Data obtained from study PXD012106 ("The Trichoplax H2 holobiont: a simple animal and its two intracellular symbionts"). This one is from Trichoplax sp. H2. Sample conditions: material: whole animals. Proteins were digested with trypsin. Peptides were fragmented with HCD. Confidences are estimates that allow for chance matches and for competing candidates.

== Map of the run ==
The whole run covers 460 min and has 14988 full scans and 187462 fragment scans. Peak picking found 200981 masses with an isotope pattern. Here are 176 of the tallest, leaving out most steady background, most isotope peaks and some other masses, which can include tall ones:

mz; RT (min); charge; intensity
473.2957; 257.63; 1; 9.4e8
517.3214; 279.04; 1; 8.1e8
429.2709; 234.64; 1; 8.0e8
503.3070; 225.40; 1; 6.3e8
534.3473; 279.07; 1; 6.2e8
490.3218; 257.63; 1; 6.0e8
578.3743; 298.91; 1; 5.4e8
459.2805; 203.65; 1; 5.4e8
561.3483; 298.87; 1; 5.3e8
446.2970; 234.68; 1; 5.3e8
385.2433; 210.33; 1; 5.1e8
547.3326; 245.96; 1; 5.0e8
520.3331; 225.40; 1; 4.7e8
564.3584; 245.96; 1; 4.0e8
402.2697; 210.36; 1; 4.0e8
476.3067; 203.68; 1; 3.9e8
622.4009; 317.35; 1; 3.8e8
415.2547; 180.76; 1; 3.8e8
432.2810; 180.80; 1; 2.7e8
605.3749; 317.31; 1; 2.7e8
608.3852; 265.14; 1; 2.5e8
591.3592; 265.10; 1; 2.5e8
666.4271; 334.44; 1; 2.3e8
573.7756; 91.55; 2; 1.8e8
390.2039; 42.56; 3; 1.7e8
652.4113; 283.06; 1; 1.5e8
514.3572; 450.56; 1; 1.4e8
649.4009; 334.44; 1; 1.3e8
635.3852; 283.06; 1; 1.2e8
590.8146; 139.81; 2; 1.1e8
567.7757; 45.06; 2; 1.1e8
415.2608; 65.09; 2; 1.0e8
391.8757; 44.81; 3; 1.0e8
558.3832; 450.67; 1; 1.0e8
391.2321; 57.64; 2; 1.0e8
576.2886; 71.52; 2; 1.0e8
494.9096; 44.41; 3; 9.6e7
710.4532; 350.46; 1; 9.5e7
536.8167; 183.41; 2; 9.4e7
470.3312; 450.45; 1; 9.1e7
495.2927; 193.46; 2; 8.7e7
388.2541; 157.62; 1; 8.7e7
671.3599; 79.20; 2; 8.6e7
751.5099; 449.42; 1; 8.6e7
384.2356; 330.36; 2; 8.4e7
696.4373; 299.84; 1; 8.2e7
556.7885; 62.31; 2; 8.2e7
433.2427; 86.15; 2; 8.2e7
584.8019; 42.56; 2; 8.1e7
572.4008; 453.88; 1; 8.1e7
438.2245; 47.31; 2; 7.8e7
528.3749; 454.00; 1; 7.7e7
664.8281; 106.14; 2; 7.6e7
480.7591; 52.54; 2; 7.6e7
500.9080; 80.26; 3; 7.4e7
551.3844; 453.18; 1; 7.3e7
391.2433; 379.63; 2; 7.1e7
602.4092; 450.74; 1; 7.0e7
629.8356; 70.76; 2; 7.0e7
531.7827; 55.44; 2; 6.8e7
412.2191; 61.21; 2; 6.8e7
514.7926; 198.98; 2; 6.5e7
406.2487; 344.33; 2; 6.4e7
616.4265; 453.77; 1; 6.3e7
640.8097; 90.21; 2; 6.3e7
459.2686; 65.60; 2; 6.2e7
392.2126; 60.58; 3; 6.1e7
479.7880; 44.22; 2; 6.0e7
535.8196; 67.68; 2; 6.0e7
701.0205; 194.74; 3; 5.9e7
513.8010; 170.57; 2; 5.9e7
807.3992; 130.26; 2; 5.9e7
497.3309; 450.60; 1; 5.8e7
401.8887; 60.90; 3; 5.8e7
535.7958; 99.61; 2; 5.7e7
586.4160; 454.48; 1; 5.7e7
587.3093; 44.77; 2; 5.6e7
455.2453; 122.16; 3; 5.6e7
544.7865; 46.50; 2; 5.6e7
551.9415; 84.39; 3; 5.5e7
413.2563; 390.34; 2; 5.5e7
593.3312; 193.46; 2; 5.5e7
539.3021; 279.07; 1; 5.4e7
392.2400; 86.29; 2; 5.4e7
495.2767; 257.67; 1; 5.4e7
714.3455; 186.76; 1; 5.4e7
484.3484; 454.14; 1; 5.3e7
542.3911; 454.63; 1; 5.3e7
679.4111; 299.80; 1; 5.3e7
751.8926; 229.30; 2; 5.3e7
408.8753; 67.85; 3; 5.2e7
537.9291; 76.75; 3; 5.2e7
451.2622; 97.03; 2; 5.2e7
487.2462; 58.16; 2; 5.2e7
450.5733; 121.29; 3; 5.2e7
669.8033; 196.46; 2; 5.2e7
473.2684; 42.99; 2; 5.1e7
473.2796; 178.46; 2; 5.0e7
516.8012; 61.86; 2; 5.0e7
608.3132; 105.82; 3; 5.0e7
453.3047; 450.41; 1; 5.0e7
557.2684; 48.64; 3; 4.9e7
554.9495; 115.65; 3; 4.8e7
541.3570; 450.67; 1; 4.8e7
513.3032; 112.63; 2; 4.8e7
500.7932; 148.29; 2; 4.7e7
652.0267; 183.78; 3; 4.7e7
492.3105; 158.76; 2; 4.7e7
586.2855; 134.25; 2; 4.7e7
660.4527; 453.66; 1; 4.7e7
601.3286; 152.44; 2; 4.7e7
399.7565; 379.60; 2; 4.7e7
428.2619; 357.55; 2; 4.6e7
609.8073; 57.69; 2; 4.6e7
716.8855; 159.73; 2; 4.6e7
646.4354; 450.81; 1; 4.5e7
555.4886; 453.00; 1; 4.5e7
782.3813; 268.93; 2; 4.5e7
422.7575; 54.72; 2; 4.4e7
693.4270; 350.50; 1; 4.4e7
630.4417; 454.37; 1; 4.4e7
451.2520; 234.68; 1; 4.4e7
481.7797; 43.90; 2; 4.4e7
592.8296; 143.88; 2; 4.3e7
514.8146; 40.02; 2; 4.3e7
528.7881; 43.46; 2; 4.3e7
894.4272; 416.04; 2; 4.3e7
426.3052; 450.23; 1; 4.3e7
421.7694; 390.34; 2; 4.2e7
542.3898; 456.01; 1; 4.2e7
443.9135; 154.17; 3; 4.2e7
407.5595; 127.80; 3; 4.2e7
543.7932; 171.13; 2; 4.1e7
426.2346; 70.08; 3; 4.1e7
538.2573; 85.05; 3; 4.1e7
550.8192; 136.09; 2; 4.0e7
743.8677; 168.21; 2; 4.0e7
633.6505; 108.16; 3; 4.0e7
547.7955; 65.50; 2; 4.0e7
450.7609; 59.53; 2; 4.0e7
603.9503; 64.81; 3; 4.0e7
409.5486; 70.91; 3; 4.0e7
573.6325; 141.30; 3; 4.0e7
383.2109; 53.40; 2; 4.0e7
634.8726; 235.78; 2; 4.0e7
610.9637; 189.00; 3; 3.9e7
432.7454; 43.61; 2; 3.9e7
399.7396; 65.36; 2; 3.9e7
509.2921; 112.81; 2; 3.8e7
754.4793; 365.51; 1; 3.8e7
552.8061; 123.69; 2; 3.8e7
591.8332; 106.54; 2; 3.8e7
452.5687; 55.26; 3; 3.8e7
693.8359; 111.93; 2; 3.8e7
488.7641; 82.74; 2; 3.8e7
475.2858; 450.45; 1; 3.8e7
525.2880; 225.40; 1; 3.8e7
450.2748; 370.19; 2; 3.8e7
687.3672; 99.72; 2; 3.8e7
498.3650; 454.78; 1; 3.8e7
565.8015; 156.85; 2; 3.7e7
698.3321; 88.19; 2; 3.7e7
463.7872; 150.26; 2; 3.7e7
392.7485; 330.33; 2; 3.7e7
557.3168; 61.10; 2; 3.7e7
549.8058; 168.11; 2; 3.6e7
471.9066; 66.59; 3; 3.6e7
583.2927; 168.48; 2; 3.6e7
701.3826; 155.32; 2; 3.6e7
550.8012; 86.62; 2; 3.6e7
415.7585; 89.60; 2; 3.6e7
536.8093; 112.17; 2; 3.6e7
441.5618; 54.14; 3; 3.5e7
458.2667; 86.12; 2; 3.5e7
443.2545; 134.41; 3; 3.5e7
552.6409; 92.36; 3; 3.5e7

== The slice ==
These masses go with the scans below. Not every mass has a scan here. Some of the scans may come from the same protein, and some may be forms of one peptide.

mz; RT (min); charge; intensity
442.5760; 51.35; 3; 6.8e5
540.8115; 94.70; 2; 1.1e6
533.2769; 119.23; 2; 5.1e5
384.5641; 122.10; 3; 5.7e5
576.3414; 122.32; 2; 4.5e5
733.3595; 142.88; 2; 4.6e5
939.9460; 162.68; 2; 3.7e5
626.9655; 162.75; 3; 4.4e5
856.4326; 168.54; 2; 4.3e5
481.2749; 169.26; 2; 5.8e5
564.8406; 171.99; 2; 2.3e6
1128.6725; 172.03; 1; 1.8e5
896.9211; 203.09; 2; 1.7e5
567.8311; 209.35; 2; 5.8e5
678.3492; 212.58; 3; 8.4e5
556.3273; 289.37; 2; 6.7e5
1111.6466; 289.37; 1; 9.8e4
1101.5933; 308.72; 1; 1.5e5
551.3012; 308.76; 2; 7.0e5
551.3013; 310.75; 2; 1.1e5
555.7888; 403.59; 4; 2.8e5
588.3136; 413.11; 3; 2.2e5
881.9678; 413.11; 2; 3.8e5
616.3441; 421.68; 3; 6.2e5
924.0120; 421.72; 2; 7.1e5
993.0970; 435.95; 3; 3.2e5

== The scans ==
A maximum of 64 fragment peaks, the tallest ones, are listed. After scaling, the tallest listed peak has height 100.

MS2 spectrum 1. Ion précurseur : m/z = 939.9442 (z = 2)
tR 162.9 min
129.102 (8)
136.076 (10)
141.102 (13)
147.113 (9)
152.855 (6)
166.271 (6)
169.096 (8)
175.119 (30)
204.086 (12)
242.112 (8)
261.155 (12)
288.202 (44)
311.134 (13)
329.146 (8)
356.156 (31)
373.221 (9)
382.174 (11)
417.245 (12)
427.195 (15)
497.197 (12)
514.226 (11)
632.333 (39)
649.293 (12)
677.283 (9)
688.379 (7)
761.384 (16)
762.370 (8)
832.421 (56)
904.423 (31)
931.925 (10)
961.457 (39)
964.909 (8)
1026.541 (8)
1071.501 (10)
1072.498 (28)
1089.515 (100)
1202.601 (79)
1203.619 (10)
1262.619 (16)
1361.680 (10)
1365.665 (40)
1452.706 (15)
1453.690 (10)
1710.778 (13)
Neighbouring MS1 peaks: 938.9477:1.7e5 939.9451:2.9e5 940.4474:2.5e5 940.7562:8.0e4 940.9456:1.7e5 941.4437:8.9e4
Interpreted peaks: [(175.12, "y1"), (288.20, "y2"), (417.25, "y3"), (632.33, "y5"), (761.38, "y6"), (832.42, "y7"), (961.46, "y8"), (1089.52, "y9"), (1202.60, "y10"), (1365.67, "y11"), (1452.71, "y12"), (1710.78, "y15"), (904.42, "y16^2"), (169.10, "b2"), (427.20, "b5"), (514.23, "b6"), (677.28, "b7"), (1071.50, "y9-18"), (1072.50, "y9-17"), (497.20, "b6-17"), (141.10, "a2"), (649.29, "a7"), (242.11, "internal PSG"), (311.13, "internal QEA-18"), (329.15, "internal QEA"), (356.16, "internal PSGN"), (136.08, "imm(Y)")]
Likeliest peptide: APSGNSYIQEAESQEIR (confidence 99%)

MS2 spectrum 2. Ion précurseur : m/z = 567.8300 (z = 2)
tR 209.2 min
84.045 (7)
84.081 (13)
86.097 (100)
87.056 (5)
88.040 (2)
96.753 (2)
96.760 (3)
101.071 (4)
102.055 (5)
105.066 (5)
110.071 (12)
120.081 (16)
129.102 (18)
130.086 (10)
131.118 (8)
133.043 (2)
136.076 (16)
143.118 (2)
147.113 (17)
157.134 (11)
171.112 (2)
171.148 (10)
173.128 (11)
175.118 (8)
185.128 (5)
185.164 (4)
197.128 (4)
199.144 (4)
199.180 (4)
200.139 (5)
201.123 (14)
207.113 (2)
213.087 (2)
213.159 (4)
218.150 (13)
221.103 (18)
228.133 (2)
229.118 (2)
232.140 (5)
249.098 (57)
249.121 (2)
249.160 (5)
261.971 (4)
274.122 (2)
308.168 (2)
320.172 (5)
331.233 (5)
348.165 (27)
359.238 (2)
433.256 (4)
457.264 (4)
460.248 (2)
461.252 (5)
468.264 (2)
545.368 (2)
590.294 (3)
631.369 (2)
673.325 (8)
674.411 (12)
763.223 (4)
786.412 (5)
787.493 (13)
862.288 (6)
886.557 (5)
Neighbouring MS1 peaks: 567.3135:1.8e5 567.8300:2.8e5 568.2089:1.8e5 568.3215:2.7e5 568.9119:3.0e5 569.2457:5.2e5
Interpreted peaks: [(147.11, "y1"), (218.15, "y2"), (331.23, "y3"), (545.37, "y5"), (674.41, "y6"), (787.49, "y7"), (886.56, "y8"), (249.10, "b2"), (348.17, "b3"), (461.25, "b4"), (590.29, "b5"), (129.10, "y1-18"), (130.09, "y1-17"), (200.14, "y2-18"), (201.12, "y2-17"), (673.33, "b6-18"), (786.41, "b7-18"), (84.05, "a1"), (221.10, "a2"), (320.17, "a3"), (433.26, "a4"), (157.13, "internal LA-28"), (185.13, "internal LA"), (185.16, "internal VI-28"), (213.16, "internal VI"), (457.26, "internal IETL"), (84.08, "imm(K-17)"), (86.10, "imm(L/I)"), (101.07, "imm(Q)"), (102.06, "imm(E)"), (110.07, "imm(H)")]
Likeliest peptide: (pyro)-QHVIETLLAK (confidence 99%)

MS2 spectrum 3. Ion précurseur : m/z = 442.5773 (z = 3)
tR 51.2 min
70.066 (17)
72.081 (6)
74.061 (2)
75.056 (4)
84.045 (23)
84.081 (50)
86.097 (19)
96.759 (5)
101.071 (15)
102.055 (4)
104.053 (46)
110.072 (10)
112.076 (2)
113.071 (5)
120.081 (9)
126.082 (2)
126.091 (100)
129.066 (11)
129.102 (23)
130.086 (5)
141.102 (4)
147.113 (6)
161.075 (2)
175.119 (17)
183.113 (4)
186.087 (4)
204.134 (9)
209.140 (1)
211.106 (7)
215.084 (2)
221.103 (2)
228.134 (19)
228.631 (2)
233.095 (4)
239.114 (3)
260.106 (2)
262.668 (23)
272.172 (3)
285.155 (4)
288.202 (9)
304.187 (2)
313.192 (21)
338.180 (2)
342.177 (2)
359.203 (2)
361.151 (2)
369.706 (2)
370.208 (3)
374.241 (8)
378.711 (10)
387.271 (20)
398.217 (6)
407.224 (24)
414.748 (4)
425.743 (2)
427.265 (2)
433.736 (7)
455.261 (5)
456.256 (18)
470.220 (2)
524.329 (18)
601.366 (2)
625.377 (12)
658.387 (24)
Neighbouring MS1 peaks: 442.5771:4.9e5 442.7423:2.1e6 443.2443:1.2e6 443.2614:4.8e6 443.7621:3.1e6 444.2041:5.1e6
Interpreted peaks: [(175.12, "y1"), (272.17, "y2"), (359.20, "y3"), (456.26, "y4"), (228.63, "y4^2"), (342.18, "y3-17"), (70.07, "imm(P)"), (72.08, "imm(V)"), (84.05, "imm(E-18)"), (84.08, "imm(K-17)"), (86.10, "imm(L/I)"), (101.07, "imm(Q)"), (102.06, "imm(E)")]
Likeliest peptide: KISVEGQQPSPR (confidence 45%)

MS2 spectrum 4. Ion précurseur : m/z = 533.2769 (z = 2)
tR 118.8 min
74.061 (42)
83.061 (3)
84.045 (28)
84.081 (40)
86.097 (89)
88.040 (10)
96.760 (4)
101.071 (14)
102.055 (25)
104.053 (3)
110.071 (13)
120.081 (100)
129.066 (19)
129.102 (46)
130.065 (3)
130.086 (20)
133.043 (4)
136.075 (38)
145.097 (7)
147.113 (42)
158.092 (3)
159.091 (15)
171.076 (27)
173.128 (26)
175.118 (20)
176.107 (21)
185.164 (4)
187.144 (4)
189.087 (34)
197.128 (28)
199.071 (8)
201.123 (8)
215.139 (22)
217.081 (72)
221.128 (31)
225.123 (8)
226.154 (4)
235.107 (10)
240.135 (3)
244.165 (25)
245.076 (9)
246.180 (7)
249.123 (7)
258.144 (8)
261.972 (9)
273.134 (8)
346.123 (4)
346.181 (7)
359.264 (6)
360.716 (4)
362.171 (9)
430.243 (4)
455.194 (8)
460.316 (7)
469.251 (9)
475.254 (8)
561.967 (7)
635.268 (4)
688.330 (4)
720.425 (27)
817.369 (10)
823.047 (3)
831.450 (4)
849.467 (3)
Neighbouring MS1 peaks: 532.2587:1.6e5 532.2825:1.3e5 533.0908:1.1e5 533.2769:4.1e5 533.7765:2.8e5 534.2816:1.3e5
Interpreted peaks: [(147.11, "y1"), (246.18, "y2"), (359.26, "y3"), (460.32, "y4"), (720.43, "y6"), (360.72, "y6^2"), (849.47, "y7"), (217.08, "b2"), (346.12, "b3"), (129.10, "y1-18"), (130.09, "y1-17"), (831.45, "y7-18"), (199.07, "b2-18"), (74.06, "a1"), (189.09, "a2"), (362.17, "internal PYT"), (475.25, "internal PYTL"), (84.05, "imm(E-18)"), (84.08, "imm(K-17)"), (86.10, "imm(L/I)"), (88.04, "imm(D)"), (102.06, "imm(E)"), (136.08, "imm(Y)")]
Likeliest peptide: TDEPYTLVK (confidence 99%)

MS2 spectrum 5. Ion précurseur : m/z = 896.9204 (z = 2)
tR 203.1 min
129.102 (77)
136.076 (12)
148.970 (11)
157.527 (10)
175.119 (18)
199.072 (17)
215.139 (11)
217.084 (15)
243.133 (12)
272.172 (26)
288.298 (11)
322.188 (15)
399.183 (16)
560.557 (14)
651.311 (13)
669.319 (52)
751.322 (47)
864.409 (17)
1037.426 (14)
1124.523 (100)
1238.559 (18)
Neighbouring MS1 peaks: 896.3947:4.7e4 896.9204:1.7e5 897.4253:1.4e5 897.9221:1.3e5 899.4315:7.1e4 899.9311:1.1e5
Interpreted peaks: [(175.12, "y1"), (751.32, "y6"), (864.41, "y7"), (1124.52, "y9"), (1238.56, "y10"), (669.32, "b6"), (651.31, "b6-18"), (199.07, "internal SE-18"), (217.08, "internal SE"), (136.08, "imm(Y)")]
Likeliest peptide: (pyro)-QVSEKNPYLGIDC(cam)MR (confidence 90%)

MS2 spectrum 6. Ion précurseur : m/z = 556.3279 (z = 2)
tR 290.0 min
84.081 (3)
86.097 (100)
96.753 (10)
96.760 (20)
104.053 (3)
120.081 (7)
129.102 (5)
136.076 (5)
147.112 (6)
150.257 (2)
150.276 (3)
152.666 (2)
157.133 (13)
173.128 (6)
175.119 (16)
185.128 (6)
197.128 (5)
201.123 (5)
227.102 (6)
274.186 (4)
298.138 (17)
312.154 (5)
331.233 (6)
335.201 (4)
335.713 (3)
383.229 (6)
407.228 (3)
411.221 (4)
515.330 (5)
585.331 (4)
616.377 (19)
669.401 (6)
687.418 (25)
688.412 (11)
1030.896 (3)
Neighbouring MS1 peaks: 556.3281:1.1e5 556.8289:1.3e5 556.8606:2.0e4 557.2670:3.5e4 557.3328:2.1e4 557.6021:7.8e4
Interpreted peaks: [(175.12, "y1"), (274.19, "y2"), (515.33, "y4"), (616.38, "y5"), (687.42, "y6"), (312.15, "b3"), (669.40, "y6-18"), (335.20, "y6-18^2"), (407.23, "b4-18"), (197.13, "a2"), (157.13, "internal LA-28"), (173.13, "internal IS-28"), (185.13, "internal LA"), (201.12, "internal IS"), (86.10, "imm(L/I)")]
Likeliest peptide: (pyro)-QISLATQLVR (confidence 99%)

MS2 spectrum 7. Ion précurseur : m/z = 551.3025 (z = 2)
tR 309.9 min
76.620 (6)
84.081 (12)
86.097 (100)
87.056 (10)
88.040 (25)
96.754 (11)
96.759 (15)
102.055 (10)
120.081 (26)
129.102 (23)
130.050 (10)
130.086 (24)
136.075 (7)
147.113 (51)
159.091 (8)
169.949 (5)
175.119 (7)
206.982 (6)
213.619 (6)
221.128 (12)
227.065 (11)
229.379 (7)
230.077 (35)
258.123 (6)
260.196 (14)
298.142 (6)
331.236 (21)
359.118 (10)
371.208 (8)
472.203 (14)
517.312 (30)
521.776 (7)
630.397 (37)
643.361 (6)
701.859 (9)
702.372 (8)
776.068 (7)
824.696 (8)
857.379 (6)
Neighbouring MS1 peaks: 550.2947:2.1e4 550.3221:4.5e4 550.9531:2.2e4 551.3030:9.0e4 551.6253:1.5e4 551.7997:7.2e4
Interpreted peaks: [(147.11, "y1"), (260.20, "y2"), (331.24, "y3"), (517.31, "y4"), (630.40, "y5"), (130.05, "b1"), (359.12, "b3"), (472.20, "b4"), (129.10, "y1-18"), (130.09, "y1-17"), (227.07, "b2-18"), (102.06, "a1"), (230.08, "internal DN"), (258.12, "internal WA"), (371.21, "internal IWA"), (84.08, "imm(K-17)"), (86.10, "imm(L/I)"), (87.06, "imm(N)"), (88.04, "imm(D)"), (159.09, "imm(W)")]
Likeliest peptide: (ac)-SDNLIWAIK (confidence 99%)

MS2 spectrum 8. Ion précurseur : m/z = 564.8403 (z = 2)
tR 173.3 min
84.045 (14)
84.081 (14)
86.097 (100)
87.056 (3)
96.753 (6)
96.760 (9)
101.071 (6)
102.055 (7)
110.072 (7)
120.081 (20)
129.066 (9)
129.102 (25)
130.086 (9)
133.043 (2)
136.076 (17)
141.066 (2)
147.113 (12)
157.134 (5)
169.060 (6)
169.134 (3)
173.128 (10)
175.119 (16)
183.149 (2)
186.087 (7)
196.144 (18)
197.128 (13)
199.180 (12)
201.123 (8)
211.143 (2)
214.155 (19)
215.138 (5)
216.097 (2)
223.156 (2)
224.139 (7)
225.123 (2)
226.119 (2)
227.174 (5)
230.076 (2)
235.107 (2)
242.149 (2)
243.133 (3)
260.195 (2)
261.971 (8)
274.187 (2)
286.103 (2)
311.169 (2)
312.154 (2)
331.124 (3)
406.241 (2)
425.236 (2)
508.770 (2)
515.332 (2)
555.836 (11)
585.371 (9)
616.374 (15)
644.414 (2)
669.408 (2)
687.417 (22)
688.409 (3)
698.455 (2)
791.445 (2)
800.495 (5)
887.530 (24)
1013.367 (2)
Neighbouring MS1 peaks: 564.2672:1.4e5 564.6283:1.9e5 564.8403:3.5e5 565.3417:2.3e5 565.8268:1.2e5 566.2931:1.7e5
Against scan 6, this peptide measures about 17.02 Da heavier. Shared peaks include that scan's y1, y2, y4, y5 and y6.
Interpreted peaks: [(175.12, "y1"), (274.19, "y2"), (515.33, "y4"), (616.37, "y5"), (687.42, "y6"), (800.50, "y7"), (887.53, "y8"), (242.15, "b2"), (669.41, "y6-18"), (224.14, "b2-18"), (225.12, "b2-17"), (311.17, "b3-18"), (312.15, "b3-17"), (425.24, "b4-17"), (101.07, "a1"), (214.16, "a2"), (555.84, "prec-18^2"), (173.13, "internal IS-28"), (201.12, "internal IS"), (84.05, "imm(Q-17)"), (86.10, "imm(L/I)")]
Likeliest peptide: QISLATQLVR (confidence 99%)

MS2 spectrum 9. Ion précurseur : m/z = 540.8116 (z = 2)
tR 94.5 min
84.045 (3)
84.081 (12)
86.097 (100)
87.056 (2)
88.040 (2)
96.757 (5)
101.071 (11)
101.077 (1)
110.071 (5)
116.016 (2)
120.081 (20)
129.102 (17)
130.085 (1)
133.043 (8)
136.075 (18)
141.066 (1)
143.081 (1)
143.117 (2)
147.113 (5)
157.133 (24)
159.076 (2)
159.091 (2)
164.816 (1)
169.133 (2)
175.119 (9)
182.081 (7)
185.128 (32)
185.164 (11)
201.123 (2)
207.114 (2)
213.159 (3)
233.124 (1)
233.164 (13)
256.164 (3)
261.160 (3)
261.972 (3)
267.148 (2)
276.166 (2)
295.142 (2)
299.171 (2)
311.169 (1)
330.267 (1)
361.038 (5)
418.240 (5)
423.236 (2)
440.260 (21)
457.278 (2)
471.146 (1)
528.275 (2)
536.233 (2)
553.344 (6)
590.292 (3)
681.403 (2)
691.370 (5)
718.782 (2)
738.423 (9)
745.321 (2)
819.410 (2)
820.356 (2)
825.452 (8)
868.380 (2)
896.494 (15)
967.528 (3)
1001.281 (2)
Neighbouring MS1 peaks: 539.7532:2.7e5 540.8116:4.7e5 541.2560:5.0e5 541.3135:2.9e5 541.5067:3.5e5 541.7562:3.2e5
Interpreted peaks: [(175.12, "y1"), (440.26, "y4"), (553.34, "y5"), (681.40, "y6"), (825.45, "y8"), (896.49, "y9"), (967.53, "y10"), (185.13, "b2"), (256.16, "b3"), (528.28, "b6"), (423.24, "y4-17"), (157.13, "a2"), (141.07, "internal AS-18"), (143.08, "internal AA"), (159.08, "internal AS"), (299.17, "internal GQL"), (84.05, "imm(Q-17)"), (86.10, "imm(L/I)"), (101.07, "imm(Q)")]
Likeliest peptide: IAASGQLPAPR (confidence 99%)

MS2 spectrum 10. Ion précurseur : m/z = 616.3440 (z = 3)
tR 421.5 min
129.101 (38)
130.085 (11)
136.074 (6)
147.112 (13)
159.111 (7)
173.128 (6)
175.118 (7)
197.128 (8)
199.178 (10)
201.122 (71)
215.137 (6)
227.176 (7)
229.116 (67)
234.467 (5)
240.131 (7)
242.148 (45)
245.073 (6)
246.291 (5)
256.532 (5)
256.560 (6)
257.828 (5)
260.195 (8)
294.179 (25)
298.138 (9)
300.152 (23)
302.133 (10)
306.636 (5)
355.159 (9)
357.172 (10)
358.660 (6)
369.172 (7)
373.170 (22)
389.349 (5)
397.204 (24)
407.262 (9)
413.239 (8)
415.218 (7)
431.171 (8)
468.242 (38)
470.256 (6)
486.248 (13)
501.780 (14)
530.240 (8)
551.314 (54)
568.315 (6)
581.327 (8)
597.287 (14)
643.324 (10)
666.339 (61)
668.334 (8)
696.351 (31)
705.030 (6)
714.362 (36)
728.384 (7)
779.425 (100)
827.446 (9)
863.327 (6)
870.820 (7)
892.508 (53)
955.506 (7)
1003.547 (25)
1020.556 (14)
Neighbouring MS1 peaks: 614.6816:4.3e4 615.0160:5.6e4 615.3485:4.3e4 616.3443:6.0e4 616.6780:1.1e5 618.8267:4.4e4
Interpreted peaks: [(147.11, "y1"), (294.18, "y2"), (407.26, "y3"), (551.31, "y5"), (666.34, "y6"), (779.43, "y7"), (892.51, "y8"), (1020.56, "y9"), (229.12, "b2"), (415.22, "b4"), (530.24, "b5"), (643.32, "b6"), (714.36, "b7"), (827.45, "b8"), (955.51, "b9"), (129.10, "y1-18"), (130.09, "y1-17"), (1003.55, "y9-17"), (501.78, "y9-18^2"), (298.14, "b3-18"), (397.20, "b4-18"), (696.35, "b7-18"), (201.12, "a2"), (199.18, "internal IL-28"), (227.18, "internal IL"), (242.15, "internal LQ"), (300.15, "internal DLA"), (302.13, "internal SVD"), (373.17, "internal LDGS"), (413.24, "internal DLAL"), (431.17, "internal ESVD"), (470.26, "internal QILD")]
Likeliest peptide: VESVDLALQILDGSLFK (confidence 99%)

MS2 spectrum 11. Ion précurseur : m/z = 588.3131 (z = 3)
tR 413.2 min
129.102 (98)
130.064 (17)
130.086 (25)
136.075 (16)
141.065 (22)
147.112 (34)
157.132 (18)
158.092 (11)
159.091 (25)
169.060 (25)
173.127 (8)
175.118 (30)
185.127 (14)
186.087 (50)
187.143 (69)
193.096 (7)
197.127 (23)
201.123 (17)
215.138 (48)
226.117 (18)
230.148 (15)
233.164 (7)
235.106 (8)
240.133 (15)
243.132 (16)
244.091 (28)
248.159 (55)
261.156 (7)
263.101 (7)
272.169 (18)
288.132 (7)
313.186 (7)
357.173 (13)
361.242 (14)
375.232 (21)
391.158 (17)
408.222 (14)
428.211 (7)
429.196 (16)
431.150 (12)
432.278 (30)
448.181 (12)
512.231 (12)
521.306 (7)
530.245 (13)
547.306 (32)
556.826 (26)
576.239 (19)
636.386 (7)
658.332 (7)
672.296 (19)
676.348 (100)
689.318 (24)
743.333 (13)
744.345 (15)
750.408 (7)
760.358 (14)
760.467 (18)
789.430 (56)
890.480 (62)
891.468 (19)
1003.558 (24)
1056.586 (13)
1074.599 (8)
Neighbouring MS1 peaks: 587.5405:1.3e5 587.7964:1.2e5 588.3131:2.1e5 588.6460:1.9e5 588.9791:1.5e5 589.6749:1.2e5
Interpreted peaks: [(147.11, "y1"), (248.16, "y2"), (361.24, "y3"), (432.28, "y4"), (547.31, "y5"), (676.35, "y6"), (789.43, "y7"), (890.48, "y8"), (1003.56, "y9"), (1074.60, "y10"), (186.09, "b2"), (448.18, "b4"), (576.24, "b5"), (689.32, "b6"), (760.36, "b7"), (129.10, "y1-18"), (130.09, "y1-17"), (230.15, "y2-18"), (658.33, "y6-18"), (1056.59, "y10-18"), (169.06, "b2-17"), (431.15, "b4-17"), (672.30, "b6-17"), (743.33, "b7-17"), (158.09, "a2"), (157.13, "internal LA-28"), (185.13, "internal LA"), (187.14, "internal LT-28"), (197.13, "internal LT-18"), (215.14, "internal LT"), (235.11, "internal FD-28"), (243.13, "internal LE"), (244.09, "internal DQ"), (263.10, "internal FD"), (313.19, "internal QLA"), (357.17, "internal DQL"), (391.16, "internal FDQ"), (428.21, "internal DQLA"), (429.20, "internal LEDA")]
Likeliest peptide: ANFDQLALTLEDAITK (confidence 99%)

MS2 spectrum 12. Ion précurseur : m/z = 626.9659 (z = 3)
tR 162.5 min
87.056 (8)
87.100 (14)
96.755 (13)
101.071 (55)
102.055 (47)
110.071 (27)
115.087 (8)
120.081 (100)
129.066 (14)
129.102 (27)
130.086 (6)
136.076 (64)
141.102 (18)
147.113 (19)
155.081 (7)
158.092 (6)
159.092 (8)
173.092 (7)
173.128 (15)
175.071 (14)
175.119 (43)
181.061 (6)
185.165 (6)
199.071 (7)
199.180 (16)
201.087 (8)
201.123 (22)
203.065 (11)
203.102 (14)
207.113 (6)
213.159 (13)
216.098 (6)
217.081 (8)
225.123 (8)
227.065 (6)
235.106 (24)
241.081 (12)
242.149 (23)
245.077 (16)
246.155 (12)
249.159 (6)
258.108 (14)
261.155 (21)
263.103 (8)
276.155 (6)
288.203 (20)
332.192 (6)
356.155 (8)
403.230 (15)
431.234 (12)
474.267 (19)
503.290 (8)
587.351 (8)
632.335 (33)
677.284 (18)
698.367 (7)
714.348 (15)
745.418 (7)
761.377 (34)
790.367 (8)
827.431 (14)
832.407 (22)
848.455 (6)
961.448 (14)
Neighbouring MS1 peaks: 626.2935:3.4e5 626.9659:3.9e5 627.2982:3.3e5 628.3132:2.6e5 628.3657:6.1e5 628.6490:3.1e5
Same neutral mass as scan 1, at another charge and at about the same time. The peaks in common include that scan's b7, y1, y2, y5, y6, y7 and y8.
Interpreted peaks: [(175.12, "y1"), (288.20, "y2"), (632.34, "y5"), (761.38, "y6"), (832.41, "y7"), (961.45, "y8"), (677.28, "b7"), (790.37, "b8"), (158.09, "y1-17"), (141.10, "a2"), (356.16, "internal PSGN"), (87.06, "imm(N)"), (101.07, "imm(Q)"), (102.06, "imm(E)"), (136.08, "imm(Y)")]
Likeliest peptide: APSGNSYIQEAESQEIR (confidence 99%)
Another precursor seems to contribute: EDFDSALAAAGGK (2+), giving y1 147.11, b2 245.08, y3 261.16, y4 332.19, y5 403.23, y6 474.27, y7 587.35, y9 745.42

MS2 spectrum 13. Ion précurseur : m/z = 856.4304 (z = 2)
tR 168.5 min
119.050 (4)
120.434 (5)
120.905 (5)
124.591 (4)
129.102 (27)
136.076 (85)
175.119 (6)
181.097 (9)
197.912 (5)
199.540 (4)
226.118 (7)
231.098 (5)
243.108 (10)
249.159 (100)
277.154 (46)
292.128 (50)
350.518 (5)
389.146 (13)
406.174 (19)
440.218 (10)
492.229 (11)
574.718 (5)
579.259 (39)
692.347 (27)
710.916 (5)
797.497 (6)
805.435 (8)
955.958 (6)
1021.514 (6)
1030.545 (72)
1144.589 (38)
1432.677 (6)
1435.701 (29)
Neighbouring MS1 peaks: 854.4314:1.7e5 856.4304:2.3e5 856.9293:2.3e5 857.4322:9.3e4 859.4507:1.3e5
Interpreted peaks: [(492.23, "y4"), (579.26, "y5"), (692.35, "y6"), (805.44, "y7"), (1030.55, "y9"), (1144.59, "y10"), (1435.70, "y12"), (277.15, "b2"), (440.22, "b3"), (129.10, "y1-18"), (249.16, "a2"), (226.12, "internal PQ"), (243.11, "internal QN"), (292.13, "internal YQ"), (406.17, "internal YQN"), (136.08, "imm(Y)")]
Likeliest peptide: YIYQNPQLLSSEEK (confidence 99%)

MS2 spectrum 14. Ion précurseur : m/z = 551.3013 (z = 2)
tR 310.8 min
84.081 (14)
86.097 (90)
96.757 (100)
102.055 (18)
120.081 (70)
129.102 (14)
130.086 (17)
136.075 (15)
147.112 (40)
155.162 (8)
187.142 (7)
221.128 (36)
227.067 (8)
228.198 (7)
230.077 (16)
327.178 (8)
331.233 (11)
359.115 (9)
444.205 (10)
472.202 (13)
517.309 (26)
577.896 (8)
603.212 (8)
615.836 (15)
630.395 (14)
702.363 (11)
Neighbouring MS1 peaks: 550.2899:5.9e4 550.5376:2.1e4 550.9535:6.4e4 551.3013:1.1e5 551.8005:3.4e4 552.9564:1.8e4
Same precursor as scan 7. The peaks in common include scan 7's b3, b4, y1, y3, y4 and y5.
Interpreted peaks: [(147.11, "y1"), (331.23, "y3"), (517.31, "y4"), (630.40, "y5"), (359.12, "b3"), (472.20, "b4"), (129.10, "y1-18"), (130.09, "y1-17"), (227.07, "b2-18"), (102.06, "a1"), (444.21, "a4"), (230.08, "internal DN"), (84.08, "imm(K-17)"), (86.10, "imm(L/I)")]
Likeliest peptide: (ac)-SDNLIWAIK (confidence 99%)

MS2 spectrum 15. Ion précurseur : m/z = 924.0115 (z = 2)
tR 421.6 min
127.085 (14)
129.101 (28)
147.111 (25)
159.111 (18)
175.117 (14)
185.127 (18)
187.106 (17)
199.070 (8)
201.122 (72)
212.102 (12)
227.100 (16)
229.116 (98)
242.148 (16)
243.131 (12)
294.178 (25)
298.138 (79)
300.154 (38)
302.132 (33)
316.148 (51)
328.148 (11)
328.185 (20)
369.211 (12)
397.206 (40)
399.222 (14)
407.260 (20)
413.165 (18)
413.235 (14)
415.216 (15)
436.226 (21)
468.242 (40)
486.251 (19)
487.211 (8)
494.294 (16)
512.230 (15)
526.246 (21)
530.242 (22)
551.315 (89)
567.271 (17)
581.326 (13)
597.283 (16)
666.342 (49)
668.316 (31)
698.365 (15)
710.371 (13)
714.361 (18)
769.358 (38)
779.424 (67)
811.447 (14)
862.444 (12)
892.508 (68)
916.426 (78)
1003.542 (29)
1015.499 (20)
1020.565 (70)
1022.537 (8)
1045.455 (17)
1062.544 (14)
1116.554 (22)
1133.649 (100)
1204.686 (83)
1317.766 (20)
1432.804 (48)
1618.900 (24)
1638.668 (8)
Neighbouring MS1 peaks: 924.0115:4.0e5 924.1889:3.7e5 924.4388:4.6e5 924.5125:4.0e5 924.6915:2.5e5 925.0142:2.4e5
Same neutral mass as scan 10, in a different charge state and at about the same time. The peaks in common include that scan's y1, y2, y3, y5, y6, y7, y8 and y9.
Interpreted peaks: [(147.11, "y1"), (294.18, "y2"), (407.26, "y3"), (494.29, "y4"), (551.32, "y5"), (666.34, "y6"), (779.42, "y7"), (892.51, "y8"), (1020.57, "y9"), (1133.65, "y10"), (1204.69, "y11"), (1317.77, "y12"), (1432.80, "y13"), (1618.90, "y15"), (229.12, "b2"), (316.15, "b3"), (415.22, "b4"), (530.24, "b5"), (714.36, "b7"), (129.10, "y1-18"), (1003.54, "y9-17"), (298.14, "b3-18"), (397.21, "b4-18"), (512.23, "b5-18"), (201.12, "a2"), (159.11, "internal SV-28"), (185.13, "internal LA"), (187.11, "internal SV"), (242.15, "internal LQ"), (300.15, "internal DLA"), (302.13, "internal SVD"), (328.19, "internal VDL"), (399.22, "internal VDLA"), (413.24, "internal DLAL")]
Likeliest peptide: VESVDLALQILDGSLFK (confidence 99%)

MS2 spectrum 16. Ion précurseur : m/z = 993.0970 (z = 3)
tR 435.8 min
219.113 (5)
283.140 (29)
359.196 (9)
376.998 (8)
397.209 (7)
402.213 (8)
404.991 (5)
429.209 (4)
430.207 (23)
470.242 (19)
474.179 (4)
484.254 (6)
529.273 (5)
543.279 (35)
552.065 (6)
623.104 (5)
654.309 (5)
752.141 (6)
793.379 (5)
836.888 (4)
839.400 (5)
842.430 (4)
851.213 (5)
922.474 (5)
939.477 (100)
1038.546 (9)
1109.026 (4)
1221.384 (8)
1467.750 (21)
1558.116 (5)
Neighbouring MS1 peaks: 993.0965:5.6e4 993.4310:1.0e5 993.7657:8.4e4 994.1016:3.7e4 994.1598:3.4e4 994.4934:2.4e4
Interpreted peaks: no assignments
Likeliest peptide: unassigned

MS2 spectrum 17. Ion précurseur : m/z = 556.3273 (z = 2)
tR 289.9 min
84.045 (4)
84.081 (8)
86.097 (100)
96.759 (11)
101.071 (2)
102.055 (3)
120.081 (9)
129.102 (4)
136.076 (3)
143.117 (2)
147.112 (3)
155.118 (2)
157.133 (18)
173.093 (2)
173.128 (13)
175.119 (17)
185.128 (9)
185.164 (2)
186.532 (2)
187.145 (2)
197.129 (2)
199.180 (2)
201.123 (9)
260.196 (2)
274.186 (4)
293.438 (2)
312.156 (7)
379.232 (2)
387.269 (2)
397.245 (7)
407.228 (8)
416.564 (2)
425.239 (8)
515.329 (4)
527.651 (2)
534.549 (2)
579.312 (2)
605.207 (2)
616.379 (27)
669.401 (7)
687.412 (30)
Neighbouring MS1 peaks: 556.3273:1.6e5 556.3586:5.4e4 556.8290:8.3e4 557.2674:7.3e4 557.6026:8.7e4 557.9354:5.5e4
The same precursor as scan 6 and at about the same time. Recurring here: that scan's b3, y1, y2, y4, y5 and y6.
Interpreted peaks: [(175.12, "y1"), (274.19, "y2"), (387.27, "y3"), (515.33, "y4"), (616.38, "y5"), (687.41, "y6"), (312.16, "b3"), (425.24, "b4"), (669.40, "y6-18"), (407.23, "b4-18"), (579.31, "b6-18"), (84.05, "a1"), (197.13, "a2"), (397.25, "a4"), (157.13, "internal LA-28"), (173.09, "internal AT"), (173.13, "internal IS-28"), (185.13, "internal LA"), (201.12, "internal IS"), (86.10, "imm(L/I)"), (101.07, "imm(Q)")]
Likeliest peptide: (pyro)-QISLATQLVR (confidence 99%)

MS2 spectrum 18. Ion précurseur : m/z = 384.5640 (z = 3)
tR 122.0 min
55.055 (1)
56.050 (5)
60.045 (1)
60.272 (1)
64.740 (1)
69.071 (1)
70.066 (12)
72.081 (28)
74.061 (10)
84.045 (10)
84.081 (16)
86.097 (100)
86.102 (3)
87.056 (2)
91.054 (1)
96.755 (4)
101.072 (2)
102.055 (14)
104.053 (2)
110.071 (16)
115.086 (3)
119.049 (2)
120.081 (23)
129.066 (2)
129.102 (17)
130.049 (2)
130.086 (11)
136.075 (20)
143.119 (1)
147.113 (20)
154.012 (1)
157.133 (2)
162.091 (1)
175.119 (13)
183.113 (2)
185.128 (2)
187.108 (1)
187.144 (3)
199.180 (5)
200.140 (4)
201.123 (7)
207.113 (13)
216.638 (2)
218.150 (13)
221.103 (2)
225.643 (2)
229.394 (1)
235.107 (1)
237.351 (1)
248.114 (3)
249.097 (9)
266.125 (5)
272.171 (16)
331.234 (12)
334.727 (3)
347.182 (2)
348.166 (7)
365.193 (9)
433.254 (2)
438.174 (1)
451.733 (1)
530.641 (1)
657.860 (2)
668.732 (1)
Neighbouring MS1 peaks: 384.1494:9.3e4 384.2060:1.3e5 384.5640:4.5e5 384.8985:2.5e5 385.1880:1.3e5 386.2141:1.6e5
Against scan 2, this peptide measures about 17.02 Da heavier. The peaks in common include scan 2's y1, y2 and y3. Shifted by that mass: that scan's b2 to 266.13, b3 to 365.19.
Interpreted peaks: [(147.11, "y1"), (74.06, "y1^2"), (218.15, "y2"), (331.23, "y3"), (266.13, "b2"), (365.19, "b3"), (129.10, "y1-18"), (130.09, "y1-17"), (200.14, "y2-18"), (201.12, "y2-17"), (248.11, "b2-18"), (249.10, "b2-17"), (347.18, "b3-18"), (348.17, "b3-17"), (101.07, "a1"), (157.13, "internal LA-28"), (185.13, "internal LA"), (72.08, "imm(V)"), (84.05, "imm(E-18)"), (84.08, "imm(K-17)"), (86.10, "imm(L/I)"), (102.06, "imm(E)"), (110.07, "imm(H)")]
Likeliest peptide: QHVIETLLAK (confidence 98%)

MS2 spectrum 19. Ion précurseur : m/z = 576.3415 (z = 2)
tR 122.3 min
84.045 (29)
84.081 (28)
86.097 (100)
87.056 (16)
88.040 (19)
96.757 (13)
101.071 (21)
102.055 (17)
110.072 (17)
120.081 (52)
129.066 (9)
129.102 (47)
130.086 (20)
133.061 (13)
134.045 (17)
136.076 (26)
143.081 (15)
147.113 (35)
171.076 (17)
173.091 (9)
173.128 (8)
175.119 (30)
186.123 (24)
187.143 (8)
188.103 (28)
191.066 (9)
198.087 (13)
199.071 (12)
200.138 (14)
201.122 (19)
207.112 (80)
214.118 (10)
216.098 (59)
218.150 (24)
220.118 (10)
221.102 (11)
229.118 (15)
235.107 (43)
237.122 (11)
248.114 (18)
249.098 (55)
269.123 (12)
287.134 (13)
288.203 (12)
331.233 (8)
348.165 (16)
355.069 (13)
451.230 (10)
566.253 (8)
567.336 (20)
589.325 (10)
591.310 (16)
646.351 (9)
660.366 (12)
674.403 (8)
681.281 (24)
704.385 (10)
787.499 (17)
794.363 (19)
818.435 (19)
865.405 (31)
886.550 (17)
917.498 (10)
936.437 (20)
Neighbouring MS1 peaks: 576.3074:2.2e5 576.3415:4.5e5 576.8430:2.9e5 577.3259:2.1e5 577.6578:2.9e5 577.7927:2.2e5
The same neutral mass as scan 18, at another charge and at about the same time. Shared peaks include scan 18's y1, y2 and y3.
Interpreted peaks: [(147.11, "y1"), (218.15, "y2"), (331.23, "y3"), (674.40, "y6"), (787.50, "y7"), (886.55, "y8"), (129.10, "y1-18"), (130.09, "y1-17"), (200.14, "y2-18"), (201.12, "y2-17"), (248.11, "b2-18"), (249.10, "b2-17"), (348.17, "b3-17"), (917.50, "b8-17"), (101.07, "a1"), (567.34, "prec-18^2"), (84.05, "imm(E-18)"), (84.08, "imm(K-17)"), (86.10, "imm(L/I)"), (102.06, "imm(E)"), (110.07, "imm(H)")]
Likeliest peptide: QHVIETLLAK (confidence 99%)

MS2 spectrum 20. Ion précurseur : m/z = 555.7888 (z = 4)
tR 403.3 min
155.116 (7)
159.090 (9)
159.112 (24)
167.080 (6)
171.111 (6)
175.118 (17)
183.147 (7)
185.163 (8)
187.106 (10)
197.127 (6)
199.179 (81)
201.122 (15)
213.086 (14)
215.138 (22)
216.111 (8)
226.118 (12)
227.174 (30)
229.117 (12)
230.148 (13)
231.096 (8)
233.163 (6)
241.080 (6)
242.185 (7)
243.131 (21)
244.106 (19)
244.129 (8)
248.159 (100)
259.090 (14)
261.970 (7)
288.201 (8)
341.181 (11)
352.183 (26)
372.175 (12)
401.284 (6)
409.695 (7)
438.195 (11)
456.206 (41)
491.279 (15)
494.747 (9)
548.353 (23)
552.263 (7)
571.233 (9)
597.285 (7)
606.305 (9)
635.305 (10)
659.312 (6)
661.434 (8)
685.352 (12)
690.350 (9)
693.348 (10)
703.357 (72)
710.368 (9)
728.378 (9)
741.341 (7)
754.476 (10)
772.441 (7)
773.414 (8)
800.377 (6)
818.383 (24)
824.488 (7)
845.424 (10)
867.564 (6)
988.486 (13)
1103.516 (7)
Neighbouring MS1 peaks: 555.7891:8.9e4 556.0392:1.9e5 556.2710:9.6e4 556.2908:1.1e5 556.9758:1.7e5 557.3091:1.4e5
Interpreted peaks: [(248.16, "y2"), (491.28, "y4"), (606.31, "y5"), (703.36, "y6"), (352.18, "y6^2"), (818.38, "y7"), (409.70, "y7^2"), (988.49, "y9"), (494.75, "y9^2"), (1103.52, "y10"), (552.26, "y10^2"), (227.17, "b2"), (230.15, "y2-18"), (685.35, "y6-18"), (800.38, "y7-18"), (199.18, "a2"), (171.11, "internal GI"), (201.12, "internal DL-28"), (213.09, "internal DP"), (215.14, "internal LE-28"), (229.12, "internal DL"), (231.10, "internal EE-28"), (241.08, "internal EE-18"), (242.19, "internal LK"), (243.13, "internal LE"), (244.13, "internal KD"), (259.09, "internal EE"), (341.18, "internal PDK"), (372.18, "internal LEE"), (456.21, "internal DPDK")]
Likeliest peptide: ILEELKDLYDGIDPDKDTK (confidence 99%)

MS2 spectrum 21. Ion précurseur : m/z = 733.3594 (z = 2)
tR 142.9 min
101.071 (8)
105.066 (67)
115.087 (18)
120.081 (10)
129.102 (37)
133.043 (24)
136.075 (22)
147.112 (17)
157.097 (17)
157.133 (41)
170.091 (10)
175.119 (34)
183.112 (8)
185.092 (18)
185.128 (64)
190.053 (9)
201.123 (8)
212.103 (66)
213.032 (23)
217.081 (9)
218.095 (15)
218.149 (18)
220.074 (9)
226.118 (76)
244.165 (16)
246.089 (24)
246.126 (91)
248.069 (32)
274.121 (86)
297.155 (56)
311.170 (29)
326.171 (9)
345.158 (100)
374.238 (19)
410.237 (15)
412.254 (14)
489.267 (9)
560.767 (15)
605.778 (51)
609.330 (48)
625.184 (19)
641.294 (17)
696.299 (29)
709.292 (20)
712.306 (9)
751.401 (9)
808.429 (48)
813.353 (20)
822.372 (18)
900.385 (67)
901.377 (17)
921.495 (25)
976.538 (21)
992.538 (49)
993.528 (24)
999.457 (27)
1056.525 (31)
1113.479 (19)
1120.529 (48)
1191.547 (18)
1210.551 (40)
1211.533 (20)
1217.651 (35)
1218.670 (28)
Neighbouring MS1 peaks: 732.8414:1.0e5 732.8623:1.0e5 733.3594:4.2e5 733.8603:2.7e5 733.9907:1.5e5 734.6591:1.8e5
Interpreted peaks: [(175.12, "y1"), (712.31, "y5"), (813.35, "y6"), (900.39, "y7"), (999.46, "y8"), (1210.55, "y10"), (605.78, "y10^2"), (641.29, "y11^2"), (185.13, "b2"), (157.13, "a2"), (311.17, "internal PNV"), (133.04, "imm(C(cam))"), (136.08, "imm(Y)")]
Likeliest peptide: AIAPNVSTYC(cam)VDR (confidence 99%)

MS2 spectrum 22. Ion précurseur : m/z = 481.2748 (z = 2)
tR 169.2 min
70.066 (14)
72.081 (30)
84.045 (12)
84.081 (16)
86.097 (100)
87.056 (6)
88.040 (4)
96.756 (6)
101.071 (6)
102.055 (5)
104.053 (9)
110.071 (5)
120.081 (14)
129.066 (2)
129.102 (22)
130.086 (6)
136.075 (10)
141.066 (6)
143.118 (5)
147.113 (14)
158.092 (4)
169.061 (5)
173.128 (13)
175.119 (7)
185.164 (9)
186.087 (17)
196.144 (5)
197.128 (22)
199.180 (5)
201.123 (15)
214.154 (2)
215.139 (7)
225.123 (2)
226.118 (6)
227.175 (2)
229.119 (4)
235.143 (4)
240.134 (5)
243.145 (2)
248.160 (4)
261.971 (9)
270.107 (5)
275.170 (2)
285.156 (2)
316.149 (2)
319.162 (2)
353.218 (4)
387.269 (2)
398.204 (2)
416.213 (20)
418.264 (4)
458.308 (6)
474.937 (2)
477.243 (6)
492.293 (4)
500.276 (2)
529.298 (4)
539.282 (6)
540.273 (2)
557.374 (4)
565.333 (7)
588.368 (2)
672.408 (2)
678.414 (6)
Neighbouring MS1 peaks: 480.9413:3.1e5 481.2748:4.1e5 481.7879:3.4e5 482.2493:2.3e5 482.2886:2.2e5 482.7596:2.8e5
Interpreted peaks: no assignments
Likeliest peptide: not identified

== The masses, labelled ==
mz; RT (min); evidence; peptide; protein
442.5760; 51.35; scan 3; KISVEGQQPSPR (only a guess); Rab9 effector protein with kelch motifs (B3S2Y0), if the peptide is right
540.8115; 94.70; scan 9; IAASGQLPAPR; Rab9 effector protein with kelch motifs (B3S2Y0)
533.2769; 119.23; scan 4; TDEPYTLVK; Protein kinase domain-containing protein (B3S534)
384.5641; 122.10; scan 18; QHVIETLLAK; T-complex protein 1 subunit epsilon (B3RQ14)
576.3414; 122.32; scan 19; QHVIETLLAK; T-complex protein 1 subunit epsilon (B3RQ14)
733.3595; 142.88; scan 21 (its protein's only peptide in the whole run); AIAPNVSTYC(cam)VDR; Chromatin-remodeling ATPase INO80 (B3SAG2) (rests on one peptide)
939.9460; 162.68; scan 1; APSGNSYIQEAESQEIR; Uncharacterized protein (B3RVY3)
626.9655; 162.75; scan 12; APSGNSYIQEAESQEIR; Uncharacterized protein (B3RVY3)
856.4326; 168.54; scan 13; YIYQNPQLLSSEEK; Transmembrane protein 143 (B3RVU7)
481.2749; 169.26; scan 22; not assigned; -
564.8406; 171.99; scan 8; QISLATQLVR; T-complex protein 1 subunit epsilon (B3RQ14)
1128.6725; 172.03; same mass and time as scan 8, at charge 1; QISLATQLVR; T-complex protein 1 subunit epsilon (B3RQ14)
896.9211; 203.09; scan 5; (pyro)-QVSEKNPYLGIDC(cam)MR; T-complex protein 1 subunit epsilon (B3RQ14)
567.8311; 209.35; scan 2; (pyro)-QHVIETLLAK; T-complex protein 1 subunit epsilon (B3RQ14)
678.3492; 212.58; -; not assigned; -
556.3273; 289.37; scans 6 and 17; (pyro)-QISLATQLVR; T-complex protein 1 subunit epsilon (B3RQ14)
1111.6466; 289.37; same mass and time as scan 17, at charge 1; (pyro)-QISLATQLVR; T-complex protein 1 subunit epsilon (B3RQ14)
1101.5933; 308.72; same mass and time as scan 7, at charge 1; (ac)-SDNLIWAIK; Uncharacterized protein (B3RVY3)
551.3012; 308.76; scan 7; (ac)-SDNLIWAIK; Uncharacterized protein (B3RVY3)
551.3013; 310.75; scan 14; (ac)-SDNLIWAIK; Uncharacterized protein (B3RVY3)
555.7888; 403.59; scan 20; ILEELKDLYDGIDPDKDTK; Transmembrane protein 143 (B3RVU7)
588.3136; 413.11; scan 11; ANFDQLALTLEDAITK; Transmembrane protein 143 (B3RVU7)
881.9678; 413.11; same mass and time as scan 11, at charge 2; ANFDQLALTLEDAITK; Transmembrane protein 143 (B3RVU7)
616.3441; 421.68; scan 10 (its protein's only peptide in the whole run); VESVDLALQILDGSLFK; 17S U2 SnRNP complex component HTATSF1 (B3RY41) (rests on one peptide)
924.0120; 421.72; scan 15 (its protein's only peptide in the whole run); VESVDLALQILDGSLFK; 17S U2 SnRNP complex component HTATSF1 (B3RY41) (rests on one peptide)
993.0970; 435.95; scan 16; not assigned; -

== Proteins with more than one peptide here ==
- Scans 1, 7, 12 and 14: 2 peptides of Uncharacterized protein (TRIADDRAFT_24456, B3RVY3, Trichoplax adhaerens). These scans cover residues 2-10 and 98-114 of its 118 residues.
- Scans 2, 5, 6, 8, 17, 18 and 19: 3 peptides of T-complex protein 1 subunit epsilon (TRIADDRAFT_37252, B3RQ14, Trichoplax adhaerens). These scans cover residues 482-496, 505-514 and 517-526 of its 542 residues.
- Scans 11, 13 and 20: 3 peptides of Transmembrane protein 143 (TRIADDRAFT_55781, B3RVU7, Trichoplax adhaerens). These scans cover residues 95-124 and 129-147 of its 490 residues.